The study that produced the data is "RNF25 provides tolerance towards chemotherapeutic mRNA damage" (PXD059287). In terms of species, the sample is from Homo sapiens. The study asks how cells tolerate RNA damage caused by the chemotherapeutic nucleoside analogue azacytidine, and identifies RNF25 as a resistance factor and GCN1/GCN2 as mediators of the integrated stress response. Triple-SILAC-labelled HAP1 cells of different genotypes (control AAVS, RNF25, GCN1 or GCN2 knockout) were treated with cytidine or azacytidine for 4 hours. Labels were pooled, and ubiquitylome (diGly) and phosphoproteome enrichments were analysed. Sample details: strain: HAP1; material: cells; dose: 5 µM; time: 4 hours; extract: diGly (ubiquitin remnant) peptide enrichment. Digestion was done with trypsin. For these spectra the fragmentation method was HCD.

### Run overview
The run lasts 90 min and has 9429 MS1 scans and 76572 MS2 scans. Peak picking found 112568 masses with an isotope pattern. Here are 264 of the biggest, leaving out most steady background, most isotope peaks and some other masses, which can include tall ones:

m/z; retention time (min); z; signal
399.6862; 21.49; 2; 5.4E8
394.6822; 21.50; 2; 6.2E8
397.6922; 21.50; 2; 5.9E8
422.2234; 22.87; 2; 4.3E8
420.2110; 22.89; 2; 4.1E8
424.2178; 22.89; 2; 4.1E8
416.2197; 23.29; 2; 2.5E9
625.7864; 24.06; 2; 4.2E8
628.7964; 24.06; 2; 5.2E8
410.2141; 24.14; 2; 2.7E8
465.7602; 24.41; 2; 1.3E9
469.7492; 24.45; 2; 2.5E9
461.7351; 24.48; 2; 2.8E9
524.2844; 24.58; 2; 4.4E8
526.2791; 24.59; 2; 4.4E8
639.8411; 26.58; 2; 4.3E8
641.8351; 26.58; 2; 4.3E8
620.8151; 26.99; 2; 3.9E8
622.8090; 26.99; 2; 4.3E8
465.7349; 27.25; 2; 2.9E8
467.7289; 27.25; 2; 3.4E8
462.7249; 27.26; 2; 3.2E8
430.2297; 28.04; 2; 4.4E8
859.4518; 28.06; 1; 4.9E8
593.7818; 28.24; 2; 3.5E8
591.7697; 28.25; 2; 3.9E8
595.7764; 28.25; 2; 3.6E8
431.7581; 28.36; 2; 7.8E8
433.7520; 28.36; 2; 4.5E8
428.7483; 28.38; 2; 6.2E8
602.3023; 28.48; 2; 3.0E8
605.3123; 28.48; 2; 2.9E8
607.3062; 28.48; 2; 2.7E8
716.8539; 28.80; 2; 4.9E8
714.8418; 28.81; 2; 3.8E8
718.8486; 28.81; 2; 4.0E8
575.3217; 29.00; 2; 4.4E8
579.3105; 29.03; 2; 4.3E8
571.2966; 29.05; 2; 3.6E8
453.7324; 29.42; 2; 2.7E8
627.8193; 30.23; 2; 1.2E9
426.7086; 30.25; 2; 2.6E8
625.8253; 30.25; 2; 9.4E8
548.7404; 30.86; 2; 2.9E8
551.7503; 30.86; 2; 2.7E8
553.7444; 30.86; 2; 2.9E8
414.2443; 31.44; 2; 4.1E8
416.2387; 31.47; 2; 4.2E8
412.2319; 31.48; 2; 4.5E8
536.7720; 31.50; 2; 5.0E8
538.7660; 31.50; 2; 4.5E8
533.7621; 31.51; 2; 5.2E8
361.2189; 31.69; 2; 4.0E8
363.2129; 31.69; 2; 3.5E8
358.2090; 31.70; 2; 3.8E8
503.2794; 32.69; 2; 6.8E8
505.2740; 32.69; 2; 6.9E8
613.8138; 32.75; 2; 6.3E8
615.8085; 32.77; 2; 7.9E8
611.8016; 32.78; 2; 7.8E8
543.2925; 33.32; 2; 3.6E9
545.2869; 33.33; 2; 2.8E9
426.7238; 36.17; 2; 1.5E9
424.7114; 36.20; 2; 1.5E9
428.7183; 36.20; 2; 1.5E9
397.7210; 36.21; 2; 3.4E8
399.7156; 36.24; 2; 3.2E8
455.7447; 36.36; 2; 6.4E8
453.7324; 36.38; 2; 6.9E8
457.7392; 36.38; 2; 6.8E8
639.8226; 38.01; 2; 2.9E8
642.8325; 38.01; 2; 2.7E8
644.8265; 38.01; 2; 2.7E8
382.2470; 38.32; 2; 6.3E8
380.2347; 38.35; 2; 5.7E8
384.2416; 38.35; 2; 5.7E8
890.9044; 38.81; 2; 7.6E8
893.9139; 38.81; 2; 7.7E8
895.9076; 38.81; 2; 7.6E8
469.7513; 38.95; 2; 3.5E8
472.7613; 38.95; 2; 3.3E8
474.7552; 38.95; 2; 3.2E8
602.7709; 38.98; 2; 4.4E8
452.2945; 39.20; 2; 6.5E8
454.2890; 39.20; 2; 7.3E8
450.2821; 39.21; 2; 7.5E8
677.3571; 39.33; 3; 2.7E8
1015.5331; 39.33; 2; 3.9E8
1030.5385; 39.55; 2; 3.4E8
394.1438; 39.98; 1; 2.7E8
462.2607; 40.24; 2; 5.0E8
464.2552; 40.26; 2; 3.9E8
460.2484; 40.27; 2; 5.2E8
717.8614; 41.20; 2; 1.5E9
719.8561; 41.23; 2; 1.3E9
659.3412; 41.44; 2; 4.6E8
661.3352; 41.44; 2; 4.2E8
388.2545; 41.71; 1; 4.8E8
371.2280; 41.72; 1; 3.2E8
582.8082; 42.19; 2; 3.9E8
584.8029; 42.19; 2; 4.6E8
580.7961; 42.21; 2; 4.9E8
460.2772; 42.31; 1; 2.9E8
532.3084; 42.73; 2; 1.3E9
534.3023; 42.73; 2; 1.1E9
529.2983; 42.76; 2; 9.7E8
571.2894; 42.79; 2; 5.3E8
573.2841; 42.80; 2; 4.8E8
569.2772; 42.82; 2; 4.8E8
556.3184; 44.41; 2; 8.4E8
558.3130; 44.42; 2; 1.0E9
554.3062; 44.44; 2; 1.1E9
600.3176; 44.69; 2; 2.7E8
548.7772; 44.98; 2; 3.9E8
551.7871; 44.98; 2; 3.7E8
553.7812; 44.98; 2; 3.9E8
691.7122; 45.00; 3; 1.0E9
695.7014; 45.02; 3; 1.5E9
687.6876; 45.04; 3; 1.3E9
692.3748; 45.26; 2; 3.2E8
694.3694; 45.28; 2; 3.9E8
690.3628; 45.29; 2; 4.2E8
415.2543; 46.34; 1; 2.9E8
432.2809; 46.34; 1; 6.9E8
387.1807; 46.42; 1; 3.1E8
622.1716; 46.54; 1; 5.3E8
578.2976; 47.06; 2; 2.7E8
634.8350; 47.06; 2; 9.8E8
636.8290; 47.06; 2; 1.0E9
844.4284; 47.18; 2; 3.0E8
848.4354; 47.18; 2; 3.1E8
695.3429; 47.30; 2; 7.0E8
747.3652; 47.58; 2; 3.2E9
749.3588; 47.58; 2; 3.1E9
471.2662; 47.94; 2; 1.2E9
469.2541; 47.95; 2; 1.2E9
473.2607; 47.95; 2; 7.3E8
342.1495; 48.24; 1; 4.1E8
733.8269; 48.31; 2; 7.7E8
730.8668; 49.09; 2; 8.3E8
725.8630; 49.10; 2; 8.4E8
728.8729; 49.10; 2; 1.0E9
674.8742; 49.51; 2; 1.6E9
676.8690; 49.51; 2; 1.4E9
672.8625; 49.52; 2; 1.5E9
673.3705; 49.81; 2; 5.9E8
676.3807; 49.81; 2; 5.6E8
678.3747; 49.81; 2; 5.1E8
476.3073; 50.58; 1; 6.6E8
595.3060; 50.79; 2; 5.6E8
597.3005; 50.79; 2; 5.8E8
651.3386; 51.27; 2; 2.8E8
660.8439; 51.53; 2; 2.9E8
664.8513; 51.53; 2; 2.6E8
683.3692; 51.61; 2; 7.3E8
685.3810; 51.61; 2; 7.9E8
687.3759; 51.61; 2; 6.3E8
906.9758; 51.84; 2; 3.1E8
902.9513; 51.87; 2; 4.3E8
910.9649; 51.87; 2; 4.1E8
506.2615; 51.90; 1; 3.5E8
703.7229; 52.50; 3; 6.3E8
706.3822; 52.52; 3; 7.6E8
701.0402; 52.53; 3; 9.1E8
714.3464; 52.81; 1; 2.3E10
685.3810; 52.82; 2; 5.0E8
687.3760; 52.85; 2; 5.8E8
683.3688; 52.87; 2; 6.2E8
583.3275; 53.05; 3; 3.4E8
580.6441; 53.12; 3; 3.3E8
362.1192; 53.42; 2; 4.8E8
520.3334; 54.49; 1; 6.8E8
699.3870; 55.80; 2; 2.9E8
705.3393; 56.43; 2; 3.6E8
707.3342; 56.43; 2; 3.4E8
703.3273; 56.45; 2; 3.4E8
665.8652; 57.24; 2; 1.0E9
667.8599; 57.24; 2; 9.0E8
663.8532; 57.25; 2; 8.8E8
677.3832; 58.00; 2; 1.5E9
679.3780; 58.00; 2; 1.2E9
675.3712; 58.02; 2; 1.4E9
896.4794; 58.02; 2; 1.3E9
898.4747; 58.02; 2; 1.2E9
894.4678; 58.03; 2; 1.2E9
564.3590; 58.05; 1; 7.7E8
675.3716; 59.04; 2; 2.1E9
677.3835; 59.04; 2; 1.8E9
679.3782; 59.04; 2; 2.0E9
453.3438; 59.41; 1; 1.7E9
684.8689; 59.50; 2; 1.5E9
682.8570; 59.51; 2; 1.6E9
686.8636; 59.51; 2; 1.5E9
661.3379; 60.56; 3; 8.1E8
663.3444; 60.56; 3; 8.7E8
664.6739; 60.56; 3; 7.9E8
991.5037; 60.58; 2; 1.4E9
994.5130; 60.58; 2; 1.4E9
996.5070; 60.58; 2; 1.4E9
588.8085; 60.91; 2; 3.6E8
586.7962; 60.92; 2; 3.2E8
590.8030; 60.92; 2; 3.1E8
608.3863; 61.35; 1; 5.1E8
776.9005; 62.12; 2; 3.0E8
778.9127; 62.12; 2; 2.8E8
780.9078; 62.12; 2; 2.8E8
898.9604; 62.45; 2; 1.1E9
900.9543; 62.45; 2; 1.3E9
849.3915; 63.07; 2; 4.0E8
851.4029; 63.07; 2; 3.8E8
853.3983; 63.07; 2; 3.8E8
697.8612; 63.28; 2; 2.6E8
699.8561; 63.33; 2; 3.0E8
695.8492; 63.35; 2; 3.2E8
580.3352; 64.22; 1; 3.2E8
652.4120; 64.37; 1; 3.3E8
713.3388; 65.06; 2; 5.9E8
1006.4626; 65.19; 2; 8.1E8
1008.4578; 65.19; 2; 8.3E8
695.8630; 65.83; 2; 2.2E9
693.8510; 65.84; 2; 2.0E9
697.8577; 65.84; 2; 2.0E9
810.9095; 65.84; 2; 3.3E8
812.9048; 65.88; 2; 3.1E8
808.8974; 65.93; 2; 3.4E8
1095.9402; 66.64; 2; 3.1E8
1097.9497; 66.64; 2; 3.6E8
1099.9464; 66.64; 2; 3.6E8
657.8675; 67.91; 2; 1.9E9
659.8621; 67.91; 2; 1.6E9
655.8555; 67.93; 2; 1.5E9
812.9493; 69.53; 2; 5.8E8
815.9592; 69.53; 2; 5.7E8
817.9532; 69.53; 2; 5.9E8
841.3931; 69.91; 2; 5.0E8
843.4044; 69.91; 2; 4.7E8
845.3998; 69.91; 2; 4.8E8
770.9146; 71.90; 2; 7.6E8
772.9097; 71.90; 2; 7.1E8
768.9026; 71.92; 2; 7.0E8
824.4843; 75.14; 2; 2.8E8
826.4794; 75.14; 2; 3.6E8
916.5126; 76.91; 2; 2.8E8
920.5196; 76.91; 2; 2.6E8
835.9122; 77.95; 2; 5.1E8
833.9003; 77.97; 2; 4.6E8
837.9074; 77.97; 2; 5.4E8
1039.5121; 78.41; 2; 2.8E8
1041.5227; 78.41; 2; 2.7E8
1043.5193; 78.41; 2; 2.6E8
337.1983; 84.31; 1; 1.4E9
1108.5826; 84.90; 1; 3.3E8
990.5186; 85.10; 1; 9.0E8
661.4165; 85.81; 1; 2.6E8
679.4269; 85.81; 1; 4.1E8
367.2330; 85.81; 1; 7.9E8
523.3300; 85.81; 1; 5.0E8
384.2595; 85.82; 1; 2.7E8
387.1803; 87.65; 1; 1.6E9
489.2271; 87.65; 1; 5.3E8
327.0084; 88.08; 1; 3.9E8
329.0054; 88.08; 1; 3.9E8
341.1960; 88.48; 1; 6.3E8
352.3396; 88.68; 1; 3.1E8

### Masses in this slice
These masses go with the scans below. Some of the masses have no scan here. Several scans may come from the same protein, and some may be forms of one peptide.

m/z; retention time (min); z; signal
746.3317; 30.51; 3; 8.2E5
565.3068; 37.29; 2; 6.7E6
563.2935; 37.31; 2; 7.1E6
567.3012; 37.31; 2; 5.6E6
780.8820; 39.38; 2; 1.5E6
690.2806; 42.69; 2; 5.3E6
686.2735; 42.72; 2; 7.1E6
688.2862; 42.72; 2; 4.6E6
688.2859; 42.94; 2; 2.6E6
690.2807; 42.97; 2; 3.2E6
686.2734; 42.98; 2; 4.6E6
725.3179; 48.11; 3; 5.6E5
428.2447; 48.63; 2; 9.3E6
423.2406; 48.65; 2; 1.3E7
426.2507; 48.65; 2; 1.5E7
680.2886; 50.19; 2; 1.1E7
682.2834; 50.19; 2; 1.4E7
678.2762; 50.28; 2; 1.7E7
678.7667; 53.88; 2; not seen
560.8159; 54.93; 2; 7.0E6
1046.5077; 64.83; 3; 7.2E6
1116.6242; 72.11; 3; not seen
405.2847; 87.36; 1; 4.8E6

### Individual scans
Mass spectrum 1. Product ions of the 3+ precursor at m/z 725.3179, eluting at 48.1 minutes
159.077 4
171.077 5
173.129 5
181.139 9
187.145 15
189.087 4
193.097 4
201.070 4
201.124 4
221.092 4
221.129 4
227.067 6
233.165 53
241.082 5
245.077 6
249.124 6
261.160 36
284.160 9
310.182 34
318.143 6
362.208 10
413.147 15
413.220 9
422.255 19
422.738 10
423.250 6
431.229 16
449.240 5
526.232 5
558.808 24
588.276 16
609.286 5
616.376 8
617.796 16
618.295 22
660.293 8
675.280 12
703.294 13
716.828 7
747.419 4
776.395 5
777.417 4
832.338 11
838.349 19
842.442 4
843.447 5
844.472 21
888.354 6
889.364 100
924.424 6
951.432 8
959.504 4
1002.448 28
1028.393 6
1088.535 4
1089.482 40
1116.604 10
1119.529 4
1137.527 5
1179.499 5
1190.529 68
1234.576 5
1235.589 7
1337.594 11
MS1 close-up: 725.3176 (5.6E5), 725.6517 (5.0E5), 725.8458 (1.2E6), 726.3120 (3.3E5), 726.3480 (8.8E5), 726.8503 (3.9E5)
Explained peaks:
227.07 b2-18
245.08 b2
261.16 y1
422.74 y6^2
609.29 y9^2
616.38 y4
747.42 y5
844.47 y6
959.50 y7
1088.54 y8
Interpretation: EDLNC[+125.0477]QEEEDPMNKLK[+114.0429] (0.70) or EDLNC[+125.0477]QEEEDPMNK[+114.0429]LK (0.20)
These differ only in where the modification sits.
Protein: Eukaryotic translation initiation factor 3 subunit G (EIF3G, O75821)

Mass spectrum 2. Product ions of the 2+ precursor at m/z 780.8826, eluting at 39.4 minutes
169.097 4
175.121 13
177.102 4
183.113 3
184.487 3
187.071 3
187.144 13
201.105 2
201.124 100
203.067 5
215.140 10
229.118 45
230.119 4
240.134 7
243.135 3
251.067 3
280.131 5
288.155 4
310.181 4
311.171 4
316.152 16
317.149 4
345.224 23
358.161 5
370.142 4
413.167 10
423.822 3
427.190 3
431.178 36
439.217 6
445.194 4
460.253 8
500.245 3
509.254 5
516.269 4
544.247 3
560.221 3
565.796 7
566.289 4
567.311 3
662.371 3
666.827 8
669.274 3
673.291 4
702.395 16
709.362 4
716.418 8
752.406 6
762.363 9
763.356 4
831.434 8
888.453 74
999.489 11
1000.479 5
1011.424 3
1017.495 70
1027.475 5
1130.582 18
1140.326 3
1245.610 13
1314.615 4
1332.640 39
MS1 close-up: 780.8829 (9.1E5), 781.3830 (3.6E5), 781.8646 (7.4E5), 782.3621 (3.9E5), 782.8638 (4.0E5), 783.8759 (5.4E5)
Explained peaks:
175.12 y1
187.07 int EG
201.12 a2
203.07 int SD
215.14 int IE-28
229.12 b2
243.14 int IE
288.16 a3
316.15 b3
345.22 y3
358.16 int DIE
413.17 b4-18
431.18 b4
445.19 int SDIE
460.25 y4
500.25 y8-18^2
509.25 y8^2
565.80 y9^2
666.83 y11^2
702.40 y5
831.43 y6
888.45 y7
999.49 y8-18
1000.48 y8-17
1017.50 y8
1130.58 y9
1245.61 y10
1314.62 y11-18
1332.64 y11
Interpretation: DISDIEGEK[+114.0429]DGIR (0.99)
Protein: Hexokinase-2 (HK2, P52789)

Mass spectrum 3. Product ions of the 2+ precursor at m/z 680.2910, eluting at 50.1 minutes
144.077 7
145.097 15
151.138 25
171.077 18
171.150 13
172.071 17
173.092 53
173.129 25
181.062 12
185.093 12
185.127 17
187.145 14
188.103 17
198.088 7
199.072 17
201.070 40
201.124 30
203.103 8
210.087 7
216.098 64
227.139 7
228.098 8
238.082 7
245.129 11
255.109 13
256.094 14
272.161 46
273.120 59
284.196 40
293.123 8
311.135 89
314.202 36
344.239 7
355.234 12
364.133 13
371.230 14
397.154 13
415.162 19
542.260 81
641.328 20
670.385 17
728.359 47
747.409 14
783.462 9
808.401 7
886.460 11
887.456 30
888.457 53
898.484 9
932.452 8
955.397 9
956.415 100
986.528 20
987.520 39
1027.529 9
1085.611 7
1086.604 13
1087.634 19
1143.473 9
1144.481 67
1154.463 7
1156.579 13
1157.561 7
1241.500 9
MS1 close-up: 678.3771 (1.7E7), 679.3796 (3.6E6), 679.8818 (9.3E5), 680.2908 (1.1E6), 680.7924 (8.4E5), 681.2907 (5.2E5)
Explained peaks:
151.14 y1
188.10 a2
198.09 b2-18
199.07 b2-17
216.10 b2
255.11 b3-18
256.09 b3-17
273.12 b3
314.20 y2
397.15 int C[+125.0477]SV-18
415.16 int C[+125.0477]SV
542.26 y3
641.33 y4
728.36 y5
956.42 y6
1144.48 y8
1241.50 y9-17
Interpretation: TNGMC[+125.0477]SVC[+125.0477]YK[+4.0251] (0.90)
Protein: AN1-type zinc finger protein 5 (ZFAND5, O76080) (or a close relative)

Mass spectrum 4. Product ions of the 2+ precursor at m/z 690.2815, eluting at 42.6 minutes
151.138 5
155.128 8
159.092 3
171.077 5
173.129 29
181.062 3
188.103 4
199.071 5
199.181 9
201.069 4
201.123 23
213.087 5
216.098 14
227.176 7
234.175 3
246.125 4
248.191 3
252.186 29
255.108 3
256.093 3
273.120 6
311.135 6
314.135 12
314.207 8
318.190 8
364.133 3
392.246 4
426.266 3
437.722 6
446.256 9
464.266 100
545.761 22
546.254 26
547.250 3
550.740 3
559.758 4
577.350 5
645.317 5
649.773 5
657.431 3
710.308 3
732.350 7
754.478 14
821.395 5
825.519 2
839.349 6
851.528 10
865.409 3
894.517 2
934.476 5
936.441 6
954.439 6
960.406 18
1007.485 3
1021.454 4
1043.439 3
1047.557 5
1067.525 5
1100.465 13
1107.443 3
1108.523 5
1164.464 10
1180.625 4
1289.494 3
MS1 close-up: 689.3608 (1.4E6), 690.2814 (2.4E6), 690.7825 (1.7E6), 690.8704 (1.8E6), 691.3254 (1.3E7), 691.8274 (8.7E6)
Compared with scan 3, the neutral mass is about 19.98 Da heavier. Shared peaks include that scan's b2 and b3. Shifted by that mass: that scan's y8 to 1164.46.
Explained peaks:
155.13 y1
188.10 a2
199.07 b2-17
216.10 b2
255.11 b3-18
256.09 b3-17
273.12 b3
318.19 y2
546.25 y3
645.32 y4
732.35 y5
960.41 y6
1043.44 y7-64
1100.47 y8-64
1107.44 y7
1164.46 y8
Interpretation: TNGM[+15.9949]C[+125.0477]SVC[+125.0477]YK[+8.0142] (0.90)
Protein: AN1-type zinc finger protein 5 (ZFAND5, O76080) (or a close relative)

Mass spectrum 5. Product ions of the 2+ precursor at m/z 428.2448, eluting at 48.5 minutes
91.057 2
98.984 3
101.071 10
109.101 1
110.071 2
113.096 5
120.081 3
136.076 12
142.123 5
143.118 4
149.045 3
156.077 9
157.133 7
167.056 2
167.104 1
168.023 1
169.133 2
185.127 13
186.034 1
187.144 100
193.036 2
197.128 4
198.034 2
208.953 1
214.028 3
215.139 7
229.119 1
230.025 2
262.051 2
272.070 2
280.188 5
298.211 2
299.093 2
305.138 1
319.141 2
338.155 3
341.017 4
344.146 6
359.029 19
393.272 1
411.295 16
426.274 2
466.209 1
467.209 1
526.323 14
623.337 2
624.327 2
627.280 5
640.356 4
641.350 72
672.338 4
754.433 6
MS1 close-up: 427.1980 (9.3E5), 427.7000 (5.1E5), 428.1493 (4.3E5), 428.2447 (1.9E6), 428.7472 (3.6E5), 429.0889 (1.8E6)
Explained peaks:
185.13 y1
187.14 a2
197.13 b2-18
215.14 b2
229.12 int ID
298.21 y2
344.15 int IDD
411.30 y3
526.32 y4
623.34 y5-18
624.33 y5-17
641.35 y5
754.43 y6
Interpretation: TIDDLLR[+10.0083] (0.99)
Protein: E3 ubiquitin-protein ligase RAD18 (RAD18, Q9NS91)

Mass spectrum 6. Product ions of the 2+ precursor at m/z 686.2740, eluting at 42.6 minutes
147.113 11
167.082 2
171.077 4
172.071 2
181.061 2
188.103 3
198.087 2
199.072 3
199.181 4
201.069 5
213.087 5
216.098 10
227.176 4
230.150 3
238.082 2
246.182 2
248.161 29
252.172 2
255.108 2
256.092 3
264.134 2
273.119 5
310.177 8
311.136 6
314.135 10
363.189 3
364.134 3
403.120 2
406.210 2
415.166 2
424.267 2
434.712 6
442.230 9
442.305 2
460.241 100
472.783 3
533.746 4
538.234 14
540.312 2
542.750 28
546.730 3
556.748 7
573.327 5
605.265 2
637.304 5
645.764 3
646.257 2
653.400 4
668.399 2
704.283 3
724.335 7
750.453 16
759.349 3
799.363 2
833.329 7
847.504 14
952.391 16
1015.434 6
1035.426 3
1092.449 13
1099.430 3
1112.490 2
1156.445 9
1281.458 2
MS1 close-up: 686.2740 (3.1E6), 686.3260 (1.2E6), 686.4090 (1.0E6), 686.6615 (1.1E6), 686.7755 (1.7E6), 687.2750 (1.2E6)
Compared with scan 4, this peptide measures about 8.02 Da lighter. The peaks in common include that scan's b2 and b3. Shifted by that mass: scan 4's y1 to 147.11, y2 to 310.18, y3 to 538.23, y4 to 637.30, y5 to 724.34.
Explained peaks:
147.11 y1
188.10 a2
198.09 b2-18
199.07 b2-17
216.10 b2
255.11 b3-18
256.09 b3-17
273.12 b3
310.18 y2
415.17 int C[+125.0477]SV
538.23 y3
637.30 y4
724.34 y5
952.39 y6
1035.43 y7-64
1092.45 y8-64
1099.43 y7
1156.45 y8
Interpretation: TNGM[+15.9949]C[+125.0477]SVC[+125.0477]YK (0.90)
Protein: AN1-type zinc finger protein 5 (ZFAND5, O76080) (or a close relative)

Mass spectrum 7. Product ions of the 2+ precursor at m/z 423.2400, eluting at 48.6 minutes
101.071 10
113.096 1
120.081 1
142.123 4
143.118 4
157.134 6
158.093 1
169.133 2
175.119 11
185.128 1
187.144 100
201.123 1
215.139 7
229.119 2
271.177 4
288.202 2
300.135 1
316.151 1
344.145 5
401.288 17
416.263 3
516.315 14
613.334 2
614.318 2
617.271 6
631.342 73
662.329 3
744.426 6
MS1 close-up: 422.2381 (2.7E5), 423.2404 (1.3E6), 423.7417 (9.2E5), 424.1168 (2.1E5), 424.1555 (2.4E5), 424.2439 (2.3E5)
Compared with scan 5, the neutral mass is about 10.01 Da lighter. The peaks in common include that scan's b2. Shifted by that mass: scan 5's y1 to 175.12, y2 to 288.20, y3 to 401.29, y4 to 516.32, y5 to 631.34.
Explained peaks:
158.09 y1-17
175.12 y1
187.14 a2
201.12 int ID-28
215.14 b2
229.12 int ID
271.18 y2-17
288.20 y2
344.15 int IDD
401.29 y3
516.32 y4
613.33 y5-18
614.32 y5-17
631.34 y5
744.43 y6
Interpretation: TIDDLLR (0.99)
Protein: E3 ubiquitin-protein ligase RAD18 (RAD18, Q9NS91)

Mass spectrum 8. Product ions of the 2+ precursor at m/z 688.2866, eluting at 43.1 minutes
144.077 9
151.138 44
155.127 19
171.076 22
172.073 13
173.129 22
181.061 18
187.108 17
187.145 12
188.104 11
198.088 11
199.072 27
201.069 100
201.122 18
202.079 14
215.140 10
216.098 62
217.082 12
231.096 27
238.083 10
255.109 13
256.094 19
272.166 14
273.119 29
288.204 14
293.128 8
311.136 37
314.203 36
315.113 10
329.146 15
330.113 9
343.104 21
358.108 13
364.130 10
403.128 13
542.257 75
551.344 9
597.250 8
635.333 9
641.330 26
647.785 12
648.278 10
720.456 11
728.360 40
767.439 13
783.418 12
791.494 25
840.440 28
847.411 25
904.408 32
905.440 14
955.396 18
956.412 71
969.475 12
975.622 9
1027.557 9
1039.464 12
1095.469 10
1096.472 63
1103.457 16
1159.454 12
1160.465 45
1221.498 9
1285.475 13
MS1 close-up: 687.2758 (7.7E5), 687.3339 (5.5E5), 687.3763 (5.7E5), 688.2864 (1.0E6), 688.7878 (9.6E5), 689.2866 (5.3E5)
Against scan 6, this peptide measures about 4.03 Da heavier. Recurring here: that scan's b2 and b3. Shifted by that mass: scan 6's y1 to 151.14, y2 to 314.20, y3 to 542.26, y4 to 641.33, y5 to 728.36.
Explained peaks:
151.14 y1
188.10 a2
198.09 b2-18
199.07 b2-17
216.10 b2
255.11 b3-18
256.09 b3-17
273.12 b3
314.20 y2
403.13 b4-17
542.26 y3
641.33 y4
728.36 y5
956.41 y6
1096.47 y8-64
1103.46 y7
1160.47 y8
Interpretation: TNGM[+15.9949]C[+125.0477]SVC[+125.0477]YK[+4.0251] (0.90)
Protein: AN1-type zinc finger protein 5 (ZFAND5, O76080) (or a close relative)

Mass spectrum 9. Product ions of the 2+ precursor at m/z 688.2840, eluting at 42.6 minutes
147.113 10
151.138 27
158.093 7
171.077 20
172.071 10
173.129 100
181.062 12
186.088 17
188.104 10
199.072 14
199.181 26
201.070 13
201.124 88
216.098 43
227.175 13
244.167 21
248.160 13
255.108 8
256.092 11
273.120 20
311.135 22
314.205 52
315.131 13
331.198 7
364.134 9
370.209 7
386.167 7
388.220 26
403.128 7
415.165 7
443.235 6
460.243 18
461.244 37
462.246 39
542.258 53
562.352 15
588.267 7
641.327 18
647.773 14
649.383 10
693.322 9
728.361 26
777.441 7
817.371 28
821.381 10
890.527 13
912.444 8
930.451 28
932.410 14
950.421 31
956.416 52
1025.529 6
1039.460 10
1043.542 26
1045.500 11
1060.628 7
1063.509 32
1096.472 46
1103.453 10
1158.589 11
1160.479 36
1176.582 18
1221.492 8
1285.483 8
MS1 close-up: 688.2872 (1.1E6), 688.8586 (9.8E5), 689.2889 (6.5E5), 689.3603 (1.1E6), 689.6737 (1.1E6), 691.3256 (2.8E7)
The same precursor as scan 8 and at about the same time. Recurring here: scan 8's y1, y2, y3, y4, y5, y6, y7 and y8.
Explained peaks:
151.14 y1
188.10 a2
199.07 b2-17
216.10 b2
255.11 b3-18
256.09 b3-17
273.12 b3
314.21 y2
403.13 b4-17
415.17 int C[+125.0477]SV
542.26 y3
641.33 y4
728.36 y5
956.42 y6
1039.46 y7-64
1096.47 y8-64
1103.45 y7
1160.48 y8
Interpretation: TNGM[+15.9949]C[+125.0477]SVC[+125.0477]YK[+4.0251] (0.90)
Protein: AN1-type zinc finger protein 5 (ZFAND5, O76080) (or a close relative)

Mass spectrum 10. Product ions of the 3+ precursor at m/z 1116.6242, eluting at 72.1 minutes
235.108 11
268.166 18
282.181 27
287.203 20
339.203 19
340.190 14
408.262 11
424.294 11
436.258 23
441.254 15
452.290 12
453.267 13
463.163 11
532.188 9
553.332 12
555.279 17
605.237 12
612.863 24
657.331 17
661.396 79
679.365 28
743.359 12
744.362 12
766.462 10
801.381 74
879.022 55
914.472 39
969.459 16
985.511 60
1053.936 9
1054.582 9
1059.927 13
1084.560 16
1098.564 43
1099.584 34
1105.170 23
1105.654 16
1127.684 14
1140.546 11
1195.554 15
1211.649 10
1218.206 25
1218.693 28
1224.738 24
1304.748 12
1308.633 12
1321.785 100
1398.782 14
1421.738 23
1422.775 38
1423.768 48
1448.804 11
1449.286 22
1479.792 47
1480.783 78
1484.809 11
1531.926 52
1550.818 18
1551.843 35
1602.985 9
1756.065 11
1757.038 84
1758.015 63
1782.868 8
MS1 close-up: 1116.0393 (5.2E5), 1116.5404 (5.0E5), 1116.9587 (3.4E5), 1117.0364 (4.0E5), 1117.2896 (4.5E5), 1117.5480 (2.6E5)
Explained peaks:
268.17 b3
282.18 int PLA
339.20 int LPGA
340.19 int PEL
424.29 a5
436.26 int PGAPL
452.29 b5
553.33 b6
555.28 int PLATGD
612.86 y11^2
661.40 y12^2
679.37 int PEPELL
766.46 y14^2
879.02 y17^2
1059.93 y31^3
1105.17 y21^2
1127.68 y10
1218.21 y23^2
1218.69 b25-18^2
1224.74 y11
1304.75 y12-17
1321.79 y12
1448.80 y28^2
1531.93 y14
1602.99 y15
1757.04 y17
Interpretation: GIPLATGDTSPEPELLPGAPLPPPK[+8.0142]EVINGNIK[+8.0142] (0.90)
Protein: Eukaryotic translation initiation factor 3 subunit G (EIF3G, O75821)

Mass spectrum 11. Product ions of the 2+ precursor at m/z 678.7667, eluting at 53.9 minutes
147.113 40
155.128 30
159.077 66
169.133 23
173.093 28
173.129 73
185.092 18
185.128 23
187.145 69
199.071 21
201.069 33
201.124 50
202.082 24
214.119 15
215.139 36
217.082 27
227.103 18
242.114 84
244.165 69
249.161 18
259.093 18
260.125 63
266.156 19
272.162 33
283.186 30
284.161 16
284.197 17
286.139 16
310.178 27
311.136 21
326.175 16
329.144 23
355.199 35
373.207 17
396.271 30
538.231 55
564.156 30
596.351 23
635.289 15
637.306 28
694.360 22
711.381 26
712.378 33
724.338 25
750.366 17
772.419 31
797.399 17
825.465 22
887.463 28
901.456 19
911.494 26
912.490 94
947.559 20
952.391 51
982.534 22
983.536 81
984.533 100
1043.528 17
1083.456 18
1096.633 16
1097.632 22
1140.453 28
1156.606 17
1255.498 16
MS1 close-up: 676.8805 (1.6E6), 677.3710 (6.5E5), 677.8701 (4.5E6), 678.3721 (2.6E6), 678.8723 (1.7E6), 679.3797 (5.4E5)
Compared with scan 6, this peptide measures about 15.01 Da lighter. Shared peaks include that scan's y1, y2, y3, y4, y5 and y6.
Explained peaks:
147.11 y1
199.07 b2-18
217.08 b2
310.18 y2
538.23 y3
637.31 y4
724.34 y5
952.39 y6
1140.45 y8
1255.50 y9
Interpretation: TN[+0.9840]GMC[+125.0477]SVC[+125.0477]YK (0.90)
Protein: AN1-type zinc finger protein 5 (ZFAND5, O76080) (or a close relative)

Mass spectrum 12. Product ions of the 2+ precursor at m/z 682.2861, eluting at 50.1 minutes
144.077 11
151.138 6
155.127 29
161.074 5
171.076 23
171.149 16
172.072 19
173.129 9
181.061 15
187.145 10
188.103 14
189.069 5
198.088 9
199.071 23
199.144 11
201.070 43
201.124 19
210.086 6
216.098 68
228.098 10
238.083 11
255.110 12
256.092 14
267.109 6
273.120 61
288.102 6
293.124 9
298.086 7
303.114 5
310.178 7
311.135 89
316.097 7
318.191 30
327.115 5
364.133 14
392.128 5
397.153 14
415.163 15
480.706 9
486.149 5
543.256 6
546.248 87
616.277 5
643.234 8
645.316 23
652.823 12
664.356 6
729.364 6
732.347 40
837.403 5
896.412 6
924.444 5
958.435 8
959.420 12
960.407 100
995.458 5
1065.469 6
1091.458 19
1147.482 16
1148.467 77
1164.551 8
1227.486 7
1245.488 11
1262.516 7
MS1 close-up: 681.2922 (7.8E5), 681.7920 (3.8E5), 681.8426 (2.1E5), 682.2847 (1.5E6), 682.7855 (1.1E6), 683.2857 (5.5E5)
Compared with scan 4, this peptide measures about 15.99 Da lighter. The peaks in common include scan 4's b2, b3, y1, y2, y3, y4, y5 and y6. Shifted by that mass: scan 4's y8 to 1148.47.
Explained peaks:
144.08 int NG-28
155.13 y1
161.07 int GM-28
172.07 int NG
188.10 a2
189.07 int GM
198.09 b2-18
199.07 b2-17
216.10 b2
255.11 b3-18
256.09 b3-17
273.12 b3
288.10 int C[+125.0477]S-28
298.09 int C[+125.0477]S-18
303.11 int NGM
316.10 int C[+125.0477]S
318.19 y2
364.13 int C[+125.0477]Y-28
392.13 int C[+125.0477]Y
397.15 int C[+125.0477]SV-18
415.16 int C[+125.0477]SV
480.71 y6^2
546.25 y3
645.32 y4
732.35 y5
960.41 y6
1148.47 y8
1245.49 y9-17
1262.52 y9
Interpretation: TNGMC[+125.0477]SVC[+125.0477]YK[+8.0142] (0.90)
Protein: AN1-type zinc finger protein 5 (ZFAND5, O76080) (or a close relative)

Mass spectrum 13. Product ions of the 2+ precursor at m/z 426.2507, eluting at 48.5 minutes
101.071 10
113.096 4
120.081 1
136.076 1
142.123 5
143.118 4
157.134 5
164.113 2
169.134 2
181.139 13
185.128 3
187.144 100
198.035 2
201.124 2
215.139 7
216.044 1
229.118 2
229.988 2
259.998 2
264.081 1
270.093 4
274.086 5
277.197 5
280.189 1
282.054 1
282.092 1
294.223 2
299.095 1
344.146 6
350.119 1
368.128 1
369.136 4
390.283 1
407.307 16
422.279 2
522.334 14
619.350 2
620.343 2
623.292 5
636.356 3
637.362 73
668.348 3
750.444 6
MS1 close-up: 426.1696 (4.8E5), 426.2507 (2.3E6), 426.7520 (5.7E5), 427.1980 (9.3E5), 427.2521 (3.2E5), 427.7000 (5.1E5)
Relative to scan 7, the neutral mass is about 6.02 Da heavier. Recurring here: scan 7's b2. Moved by the same mass: scan 7's y1 to 181.14, y2 to 294.22, y3 to 407.31, y4 to 522.33, y5 to 637.36.
Explained peaks:
164.11 y1-17
181.14 y1
187.14 a2
201.12 int ID-28
215.14 b2
229.12 int ID
277.20 y2-17
294.22 y2
344.15 int IDD
390.28 y3-17
407.31 y3
522.33 y4
619.35 y5-18
637.36 y5
750.44 y6
Interpretation: TIDDLLR[+6.0201] (0.99)
Protein: E3 ubiquitin-protein ligase RAD18 (RAD18, Q9NS91)

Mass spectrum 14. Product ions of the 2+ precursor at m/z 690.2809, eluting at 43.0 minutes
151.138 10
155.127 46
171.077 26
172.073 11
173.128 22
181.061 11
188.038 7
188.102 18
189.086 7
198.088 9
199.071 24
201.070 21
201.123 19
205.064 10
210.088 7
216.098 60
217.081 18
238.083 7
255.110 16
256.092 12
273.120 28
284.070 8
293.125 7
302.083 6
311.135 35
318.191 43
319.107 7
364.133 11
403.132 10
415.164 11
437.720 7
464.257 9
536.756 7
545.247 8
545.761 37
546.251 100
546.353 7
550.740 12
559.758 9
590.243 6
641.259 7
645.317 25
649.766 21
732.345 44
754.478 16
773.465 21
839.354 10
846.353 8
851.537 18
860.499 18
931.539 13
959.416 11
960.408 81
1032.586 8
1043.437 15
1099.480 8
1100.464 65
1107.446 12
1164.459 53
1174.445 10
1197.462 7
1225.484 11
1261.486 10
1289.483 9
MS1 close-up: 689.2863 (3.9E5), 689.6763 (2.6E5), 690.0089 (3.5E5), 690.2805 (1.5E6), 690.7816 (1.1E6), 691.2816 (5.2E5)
Same precursor as scan 4 and at about the same time. Recurring here: that scan's y1, y2, y3, y4, y5, y6, y7 and y8.
Explained peaks:
155.13 y1
172.07 int NG
188.10 a2
198.09 b2-18
199.07 b2-17
205.06 int GM[+15.9949]
216.10 b2
255.11 b3-18
256.09 b3-17
273.12 b3
318.19 y2
319.11 int NGM[+15.9949]
403.13 b4-17
415.16 int C[+125.0477]SV
546.25 y3
645.32 y4
732.35 y5
960.41 y6
1043.44 y7-64
1100.46 y8-64
1107.45 y7
1164.46 y8
1261.49 y9-17
Interpretation: TNGM[+15.9949]C[+125.0477]SVC[+125.0477]YK[+8.0142] (0.90)
Protein: AN1-type zinc finger protein 5 (ZFAND5, O76080) (or a close relative)

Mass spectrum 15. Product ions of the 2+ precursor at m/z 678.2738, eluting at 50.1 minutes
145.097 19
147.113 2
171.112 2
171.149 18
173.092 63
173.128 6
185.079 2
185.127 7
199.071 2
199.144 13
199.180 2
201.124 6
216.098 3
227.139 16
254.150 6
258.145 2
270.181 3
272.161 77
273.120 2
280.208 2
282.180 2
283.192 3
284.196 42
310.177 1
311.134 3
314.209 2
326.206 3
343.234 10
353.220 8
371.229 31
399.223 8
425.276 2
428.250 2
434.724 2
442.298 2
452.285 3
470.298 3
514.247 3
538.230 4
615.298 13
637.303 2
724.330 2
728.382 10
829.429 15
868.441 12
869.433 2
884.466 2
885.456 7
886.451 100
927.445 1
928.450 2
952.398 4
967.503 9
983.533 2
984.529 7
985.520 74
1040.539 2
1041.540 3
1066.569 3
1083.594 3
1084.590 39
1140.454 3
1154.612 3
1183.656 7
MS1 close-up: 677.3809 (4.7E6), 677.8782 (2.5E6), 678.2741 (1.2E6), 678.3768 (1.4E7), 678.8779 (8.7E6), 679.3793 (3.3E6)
Relative to scan 11, this peptide measures about 0.99 Da lighter. Shared peaks include scan 11's y1, y2, y3, y4, y5, y6 and y8. Shifted by that mass: that scan's b2 to 216.10.
Explained peaks:
147.11 y1
199.07 b2-17
216.10 b2
273.12 b3
310.18 y2
538.23 y3
637.30 y4
724.33 y5
952.40 y6
1140.45 y8
Interpretation: TNGMC[+125.0477]SVC[+125.0477]YK (0.90)
Protein: AN1-type zinc finger protein 5 (ZFAND5, O76080) (or a close relative)

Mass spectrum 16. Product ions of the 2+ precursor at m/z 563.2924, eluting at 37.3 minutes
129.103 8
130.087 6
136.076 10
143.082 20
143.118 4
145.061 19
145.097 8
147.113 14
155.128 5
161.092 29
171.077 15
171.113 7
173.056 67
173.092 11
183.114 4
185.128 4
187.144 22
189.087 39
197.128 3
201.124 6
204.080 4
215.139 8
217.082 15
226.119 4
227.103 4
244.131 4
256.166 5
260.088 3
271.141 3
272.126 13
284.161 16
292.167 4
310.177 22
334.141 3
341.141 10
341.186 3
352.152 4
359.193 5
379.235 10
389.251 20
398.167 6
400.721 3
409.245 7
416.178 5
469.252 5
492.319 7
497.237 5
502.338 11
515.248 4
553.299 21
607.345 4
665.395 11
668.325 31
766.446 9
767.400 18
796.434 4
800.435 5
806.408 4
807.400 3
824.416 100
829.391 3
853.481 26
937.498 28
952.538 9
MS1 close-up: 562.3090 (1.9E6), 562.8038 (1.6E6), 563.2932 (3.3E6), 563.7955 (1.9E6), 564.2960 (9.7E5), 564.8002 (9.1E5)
Explained peaks:
129.10 y1-18
130.09 y1-17
136.08 immonium Y
143.12 int IG-28
145.06 int GS
147.11 y1
161.09 a2
171.08 b2-18
171.11 int IG
173.06 int DG
187.14 int TI-28
189.09 b2
197.13 int TI-18
215.14 int TI
226.12 int GSV-18
244.13 int GSV
260.09 int DGS
272.13 int GVD
284.16 b3-18
292.17 y2-18
310.18 y2
341.19 b4-18
359.19 b4
409.25 y3
469.25 y9^2
553.30 y5
668.33 y6
767.40 y7
806.41 y8-18
824.42 y8
937.50 y9
Interpretation: STIGVDGSVYK (0.99)
Protein: Hexokinase-2 (HK2, P52789)

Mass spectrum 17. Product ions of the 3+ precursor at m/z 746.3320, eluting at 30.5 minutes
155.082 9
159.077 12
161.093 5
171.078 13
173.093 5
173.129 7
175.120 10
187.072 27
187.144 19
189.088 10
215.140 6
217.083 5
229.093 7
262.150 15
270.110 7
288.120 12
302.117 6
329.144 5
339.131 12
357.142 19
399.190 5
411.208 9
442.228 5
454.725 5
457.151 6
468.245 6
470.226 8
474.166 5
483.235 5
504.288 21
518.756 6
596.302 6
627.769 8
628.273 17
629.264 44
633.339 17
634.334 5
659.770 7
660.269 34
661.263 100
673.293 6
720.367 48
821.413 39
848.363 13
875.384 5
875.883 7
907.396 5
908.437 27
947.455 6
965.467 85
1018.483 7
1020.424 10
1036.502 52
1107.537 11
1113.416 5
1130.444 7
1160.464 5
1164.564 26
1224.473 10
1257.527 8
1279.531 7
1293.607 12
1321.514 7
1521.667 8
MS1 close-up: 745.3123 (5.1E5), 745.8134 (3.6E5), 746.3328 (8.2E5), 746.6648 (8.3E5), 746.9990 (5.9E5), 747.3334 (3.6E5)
Explained peaks:
159.08 a2
161.09 int TS-28
171.08 int TS-18
175.12 y1
187.07 b2
189.09 int TS
217.08 int DT
229.09 int NN
262.15 y2
270.11 b3-18
288.12 b3
329.14 int EGAA
357.14 b4-18
411.21 y6^2
454.73 y7^2
457.15 int NNC[+125.0477]
470.23 b5-18
483.24 y8^2
504.29 y3
518.76 y9^2
633.34 y4
720.37 y5
821.41 y6
875.38 y15^2
875.88 y15^2+i
908.44 y7
947.46 y8-18
965.47 y8
1018.48 y9-18
1036.50 y9
1107.54 y10
1113.42 b10-17
1130.44 b10
1164.56 y11
1293.61 y12
1521.67 y13
Interpretation: ADTSLNNC[+125.0477]EGAAGSTSEK[+114.0429]SR (0.90)
Protein: AN1-type zinc finger protein 5 (ZFAND5, O76080)

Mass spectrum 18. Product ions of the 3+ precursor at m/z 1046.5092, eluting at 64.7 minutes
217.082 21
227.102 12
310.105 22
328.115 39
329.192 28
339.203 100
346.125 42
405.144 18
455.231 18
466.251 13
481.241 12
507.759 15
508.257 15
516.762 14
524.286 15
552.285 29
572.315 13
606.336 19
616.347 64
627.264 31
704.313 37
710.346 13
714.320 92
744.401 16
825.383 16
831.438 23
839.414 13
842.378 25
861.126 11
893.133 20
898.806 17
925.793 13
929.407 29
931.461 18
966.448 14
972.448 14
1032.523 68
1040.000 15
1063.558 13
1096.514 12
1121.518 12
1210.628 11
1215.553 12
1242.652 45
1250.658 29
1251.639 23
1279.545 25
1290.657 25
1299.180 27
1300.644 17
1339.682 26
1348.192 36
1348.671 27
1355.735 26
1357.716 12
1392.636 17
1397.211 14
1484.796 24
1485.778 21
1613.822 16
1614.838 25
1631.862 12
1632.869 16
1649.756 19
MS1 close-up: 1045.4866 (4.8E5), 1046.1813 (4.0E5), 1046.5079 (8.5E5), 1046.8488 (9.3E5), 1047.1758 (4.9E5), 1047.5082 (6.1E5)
Explained peaks: no assignments
Interpretation: no confident match

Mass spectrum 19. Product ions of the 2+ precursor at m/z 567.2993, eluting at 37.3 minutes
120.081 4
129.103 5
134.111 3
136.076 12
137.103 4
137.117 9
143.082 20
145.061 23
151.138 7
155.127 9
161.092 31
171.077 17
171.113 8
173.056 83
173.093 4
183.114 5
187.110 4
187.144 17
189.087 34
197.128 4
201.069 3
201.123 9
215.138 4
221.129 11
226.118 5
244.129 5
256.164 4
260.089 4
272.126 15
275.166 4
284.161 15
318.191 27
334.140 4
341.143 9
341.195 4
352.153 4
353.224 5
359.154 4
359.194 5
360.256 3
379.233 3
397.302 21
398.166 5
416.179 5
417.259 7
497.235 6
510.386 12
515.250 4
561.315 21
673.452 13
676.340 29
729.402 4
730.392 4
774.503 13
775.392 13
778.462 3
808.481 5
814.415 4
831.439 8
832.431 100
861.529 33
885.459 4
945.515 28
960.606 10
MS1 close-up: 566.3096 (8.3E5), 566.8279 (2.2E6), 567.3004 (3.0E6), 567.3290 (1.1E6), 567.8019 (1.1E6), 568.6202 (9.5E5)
Relative to scan 16, the neutral mass is about 8.01 Da heavier. The peaks in common include that scan's b2 and b4. Moved by the same mass: scan 16's y1 to 155.13, y2 to 318.19, y3 to 417.26, y5 to 561.32, y6 to 676.34.
Explained peaks:
136.08 immonium Y
137.12 y1-18
145.06 int GS
155.13 y1
161.09 a2
171.08 b2-18
171.11 int IG
173.06 int DG
187.11 int SV
187.14 int TI-28
189.09 b2
197.13 int TI-18
215.14 int TI
226.12 int GSV-18
244.13 int GSV
260.09 int DGS
272.13 int GVD
284.16 b3-18
318.19 y2
359.15 int VDGS
359.19 b4
417.26 y3
561.32 y5
676.34 y6
814.42 y8-18
832.43 y8
945.52 y9
Interpretation: STIGVDGSVYK[+8.0142] (0.99)
Protein: Hexokinase-2 (HK2, P52789)

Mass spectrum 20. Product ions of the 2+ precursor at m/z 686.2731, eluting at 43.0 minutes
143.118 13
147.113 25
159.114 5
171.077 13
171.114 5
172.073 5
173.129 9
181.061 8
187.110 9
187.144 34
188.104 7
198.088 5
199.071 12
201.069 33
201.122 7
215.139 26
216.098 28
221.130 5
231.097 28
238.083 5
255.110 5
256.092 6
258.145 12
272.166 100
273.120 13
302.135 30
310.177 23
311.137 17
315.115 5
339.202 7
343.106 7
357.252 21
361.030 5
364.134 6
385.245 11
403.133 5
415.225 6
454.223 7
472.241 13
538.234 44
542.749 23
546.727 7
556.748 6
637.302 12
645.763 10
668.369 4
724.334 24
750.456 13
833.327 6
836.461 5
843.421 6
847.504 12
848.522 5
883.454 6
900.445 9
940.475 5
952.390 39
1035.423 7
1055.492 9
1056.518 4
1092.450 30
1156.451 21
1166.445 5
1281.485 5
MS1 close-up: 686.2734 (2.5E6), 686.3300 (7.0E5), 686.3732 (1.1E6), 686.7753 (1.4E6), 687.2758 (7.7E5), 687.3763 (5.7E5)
The same precursor as scan 6 and at about the same time. Recurring here: scan 6's b3, y1, y2, y3, y4, y5, y6 and y8.
Explained peaks:
147.11 y1
188.10 a2
198.09 b2-18
199.07 b2-17
216.10 b2
255.11 b3-18
256.09 b3-17
273.12 b3
310.18 y2
403.13 b4-17
538.23 y3
637.30 y4
724.33 y5
952.39 y6
1035.42 y7-64
1092.45 y8-64
1156.45 y8
Interpretation: TNGM[+15.9949]C[+125.0477]SVC[+125.0477]YK (0.90)
Protein: AN1-type zinc finger protein 5 (ZFAND5, O76080) (or a close relative)

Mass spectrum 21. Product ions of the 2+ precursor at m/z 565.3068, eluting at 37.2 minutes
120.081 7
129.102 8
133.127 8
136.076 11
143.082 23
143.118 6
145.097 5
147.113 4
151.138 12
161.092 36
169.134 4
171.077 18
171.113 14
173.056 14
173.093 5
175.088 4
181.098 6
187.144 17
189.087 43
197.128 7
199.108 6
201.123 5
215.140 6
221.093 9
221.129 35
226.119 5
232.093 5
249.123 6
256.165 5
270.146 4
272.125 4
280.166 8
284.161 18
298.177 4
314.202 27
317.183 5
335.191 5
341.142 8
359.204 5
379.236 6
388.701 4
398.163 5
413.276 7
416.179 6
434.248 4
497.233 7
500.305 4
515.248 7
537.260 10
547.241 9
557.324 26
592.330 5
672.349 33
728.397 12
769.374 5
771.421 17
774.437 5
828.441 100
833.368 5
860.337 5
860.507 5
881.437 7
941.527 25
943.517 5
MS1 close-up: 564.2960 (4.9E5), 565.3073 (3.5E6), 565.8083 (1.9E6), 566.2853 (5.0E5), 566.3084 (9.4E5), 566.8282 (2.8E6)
Against scan 16, this peptide measures about 4.03 Da heavier. Shared peaks include scan 16's b2. Moved by the same mass: that scan's y1 to 151.14, y2 to 314.20, y5 to 557.32, y6 to 672.35, y7 to 771.42.
Explained peaks:
133.13 y1-18
136.08 immonium Y
143.12 int IG-28
151.14 y1
161.09 a2
171.08 b2-18
171.11 int IG
173.06 int DG
187.14 int TI-28
189.09 b2
197.13 int TI-18
215.14 int TI
272.13 int GVD
284.16 b3-18
314.20 y2
500.31 y4
557.32 y5
672.35 y6
771.42 y7
828.44 y8
941.53 y9
Interpretation: STIGVDGSVYK[+4.0251] (0.99)
Protein: Hexokinase-2 (HK2, P52789)

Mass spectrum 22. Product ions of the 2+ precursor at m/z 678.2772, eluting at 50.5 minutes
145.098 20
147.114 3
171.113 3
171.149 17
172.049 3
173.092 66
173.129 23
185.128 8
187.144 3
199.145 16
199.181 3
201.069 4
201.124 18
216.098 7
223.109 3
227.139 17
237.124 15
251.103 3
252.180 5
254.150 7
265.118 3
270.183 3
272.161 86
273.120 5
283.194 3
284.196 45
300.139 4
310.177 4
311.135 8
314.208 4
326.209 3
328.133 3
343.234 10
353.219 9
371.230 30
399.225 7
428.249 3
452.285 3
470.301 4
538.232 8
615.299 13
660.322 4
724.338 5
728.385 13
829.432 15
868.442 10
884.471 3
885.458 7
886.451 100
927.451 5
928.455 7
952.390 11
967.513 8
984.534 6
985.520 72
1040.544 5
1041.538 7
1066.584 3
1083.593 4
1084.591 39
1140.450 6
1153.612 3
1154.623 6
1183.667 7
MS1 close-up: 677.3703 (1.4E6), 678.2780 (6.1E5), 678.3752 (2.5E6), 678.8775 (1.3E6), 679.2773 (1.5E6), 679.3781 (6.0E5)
The same precursor as scan 15 and at about the same time. Shared peaks include that scan's b2, b3, y1, y2, y3, y5, y6 and y8.
Explained peaks:
147.11 y1
216.10 b2
273.12 b3
310.18 y2
538.23 y3
724.34 y5
952.39 y6
1140.45 y8
Interpretation: TNGMC[+125.0477]SVC[+125.0477]YK (0.90)
Protein: AN1-type zinc finger protein 5 (ZFAND5, O76080) (or a close relative)

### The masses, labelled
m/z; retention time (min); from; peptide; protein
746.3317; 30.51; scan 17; ADTSLNNC[+125.0477]EGAAGSTSEK[+114.0429]SR; ZFAND5
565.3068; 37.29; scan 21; STIGVDGSVYK[+4.0251]; HK2
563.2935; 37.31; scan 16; STIGVDGSVYK; HK2
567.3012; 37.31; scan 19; STIGVDGSVYK[+8.0142]; HK2
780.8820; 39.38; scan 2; DISDIEGEK[+114.0429]DGIR; HK2
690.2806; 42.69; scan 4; TNGM[+15.9949]C[+125.0477]SVC[+125.0477]YK[+8.0142]; ZFAND5 (or a close relative)
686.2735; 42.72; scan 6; TNGM[+15.9949]C[+125.0477]SVC[+125.0477]YK; ZFAND5 (or a close relative)
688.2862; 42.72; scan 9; TNGM[+15.9949]C[+125.0477]SVC[+125.0477]YK[+4.0251]; ZFAND5 (or a close relative)
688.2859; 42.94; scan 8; TNGM[+15.9949]C[+125.0477]SVC[+125.0477]YK[+4.0251]; ZFAND5 (or a close relative)
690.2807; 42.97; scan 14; TNGM[+15.9949]C[+125.0477]SVC[+125.0477]YK[+8.0142]; ZFAND5 (or a close relative)
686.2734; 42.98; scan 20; TNGM[+15.9949]C[+125.0477]SVC[+125.0477]YK; ZFAND5 (or a close relative)
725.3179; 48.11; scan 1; EDLNC[+125.0477]QEEEDPMNKLK[+114.0429] (site uncertain); EIF3G
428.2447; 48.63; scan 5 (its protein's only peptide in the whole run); TIDDLLR[+10.0083]; RAD18 (rests on one peptide)
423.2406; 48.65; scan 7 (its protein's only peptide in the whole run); TIDDLLR; RAD18 (rests on one peptide)
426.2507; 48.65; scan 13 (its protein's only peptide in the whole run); TIDDLLR[+6.0201]; RAD18 (rests on one peptide)
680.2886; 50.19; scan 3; TNGMC[+125.0477]SVC[+125.0477]YK[+4.0251]; ZFAND5 (or a close relative)
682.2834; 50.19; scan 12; TNGMC[+125.0477]SVC[+125.0477]YK[+8.0142]; ZFAND5 (or a close relative)
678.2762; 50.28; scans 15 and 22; TNGMC[+125.0477]SVC[+125.0477]YK; ZFAND5 (or a close relative)
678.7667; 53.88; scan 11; TN[+0.9840]GMC[+125.0477]SVC[+125.0477]YK; ZFAND5 (or a close relative)
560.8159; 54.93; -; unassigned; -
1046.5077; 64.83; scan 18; unassigned; -
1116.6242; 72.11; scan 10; GIPLATGDTSPEPELLPGAPLPPPK[+8.0142]EVINGNIK[+8.0142]; EIF3G
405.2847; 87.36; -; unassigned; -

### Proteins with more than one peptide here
- Scans 1 and 10: 2 peptides of Eukaryotic translation initiation factor 3 subunit G (EIF3G, O75821). These scans cover residues 33-65 and 135-150 of its 320 residues.
- Scans 2, 16, 19 and 21: 2 peptides of Hexokinase-2 (HK2, P52789). These scans cover residues 338-350 and 408-418 of its 917 residues.
- Scans 3, 4, 6, 8, 9, 11, 12, 14, 15, 17, 20 and 22: 2 peptides of AN1-type zinc finger protein 5 (ZFAND5, O76080). These scans cover residues 26-35 and 69-88 of its 213 residues. 1 of the peptides could also come from a close relative.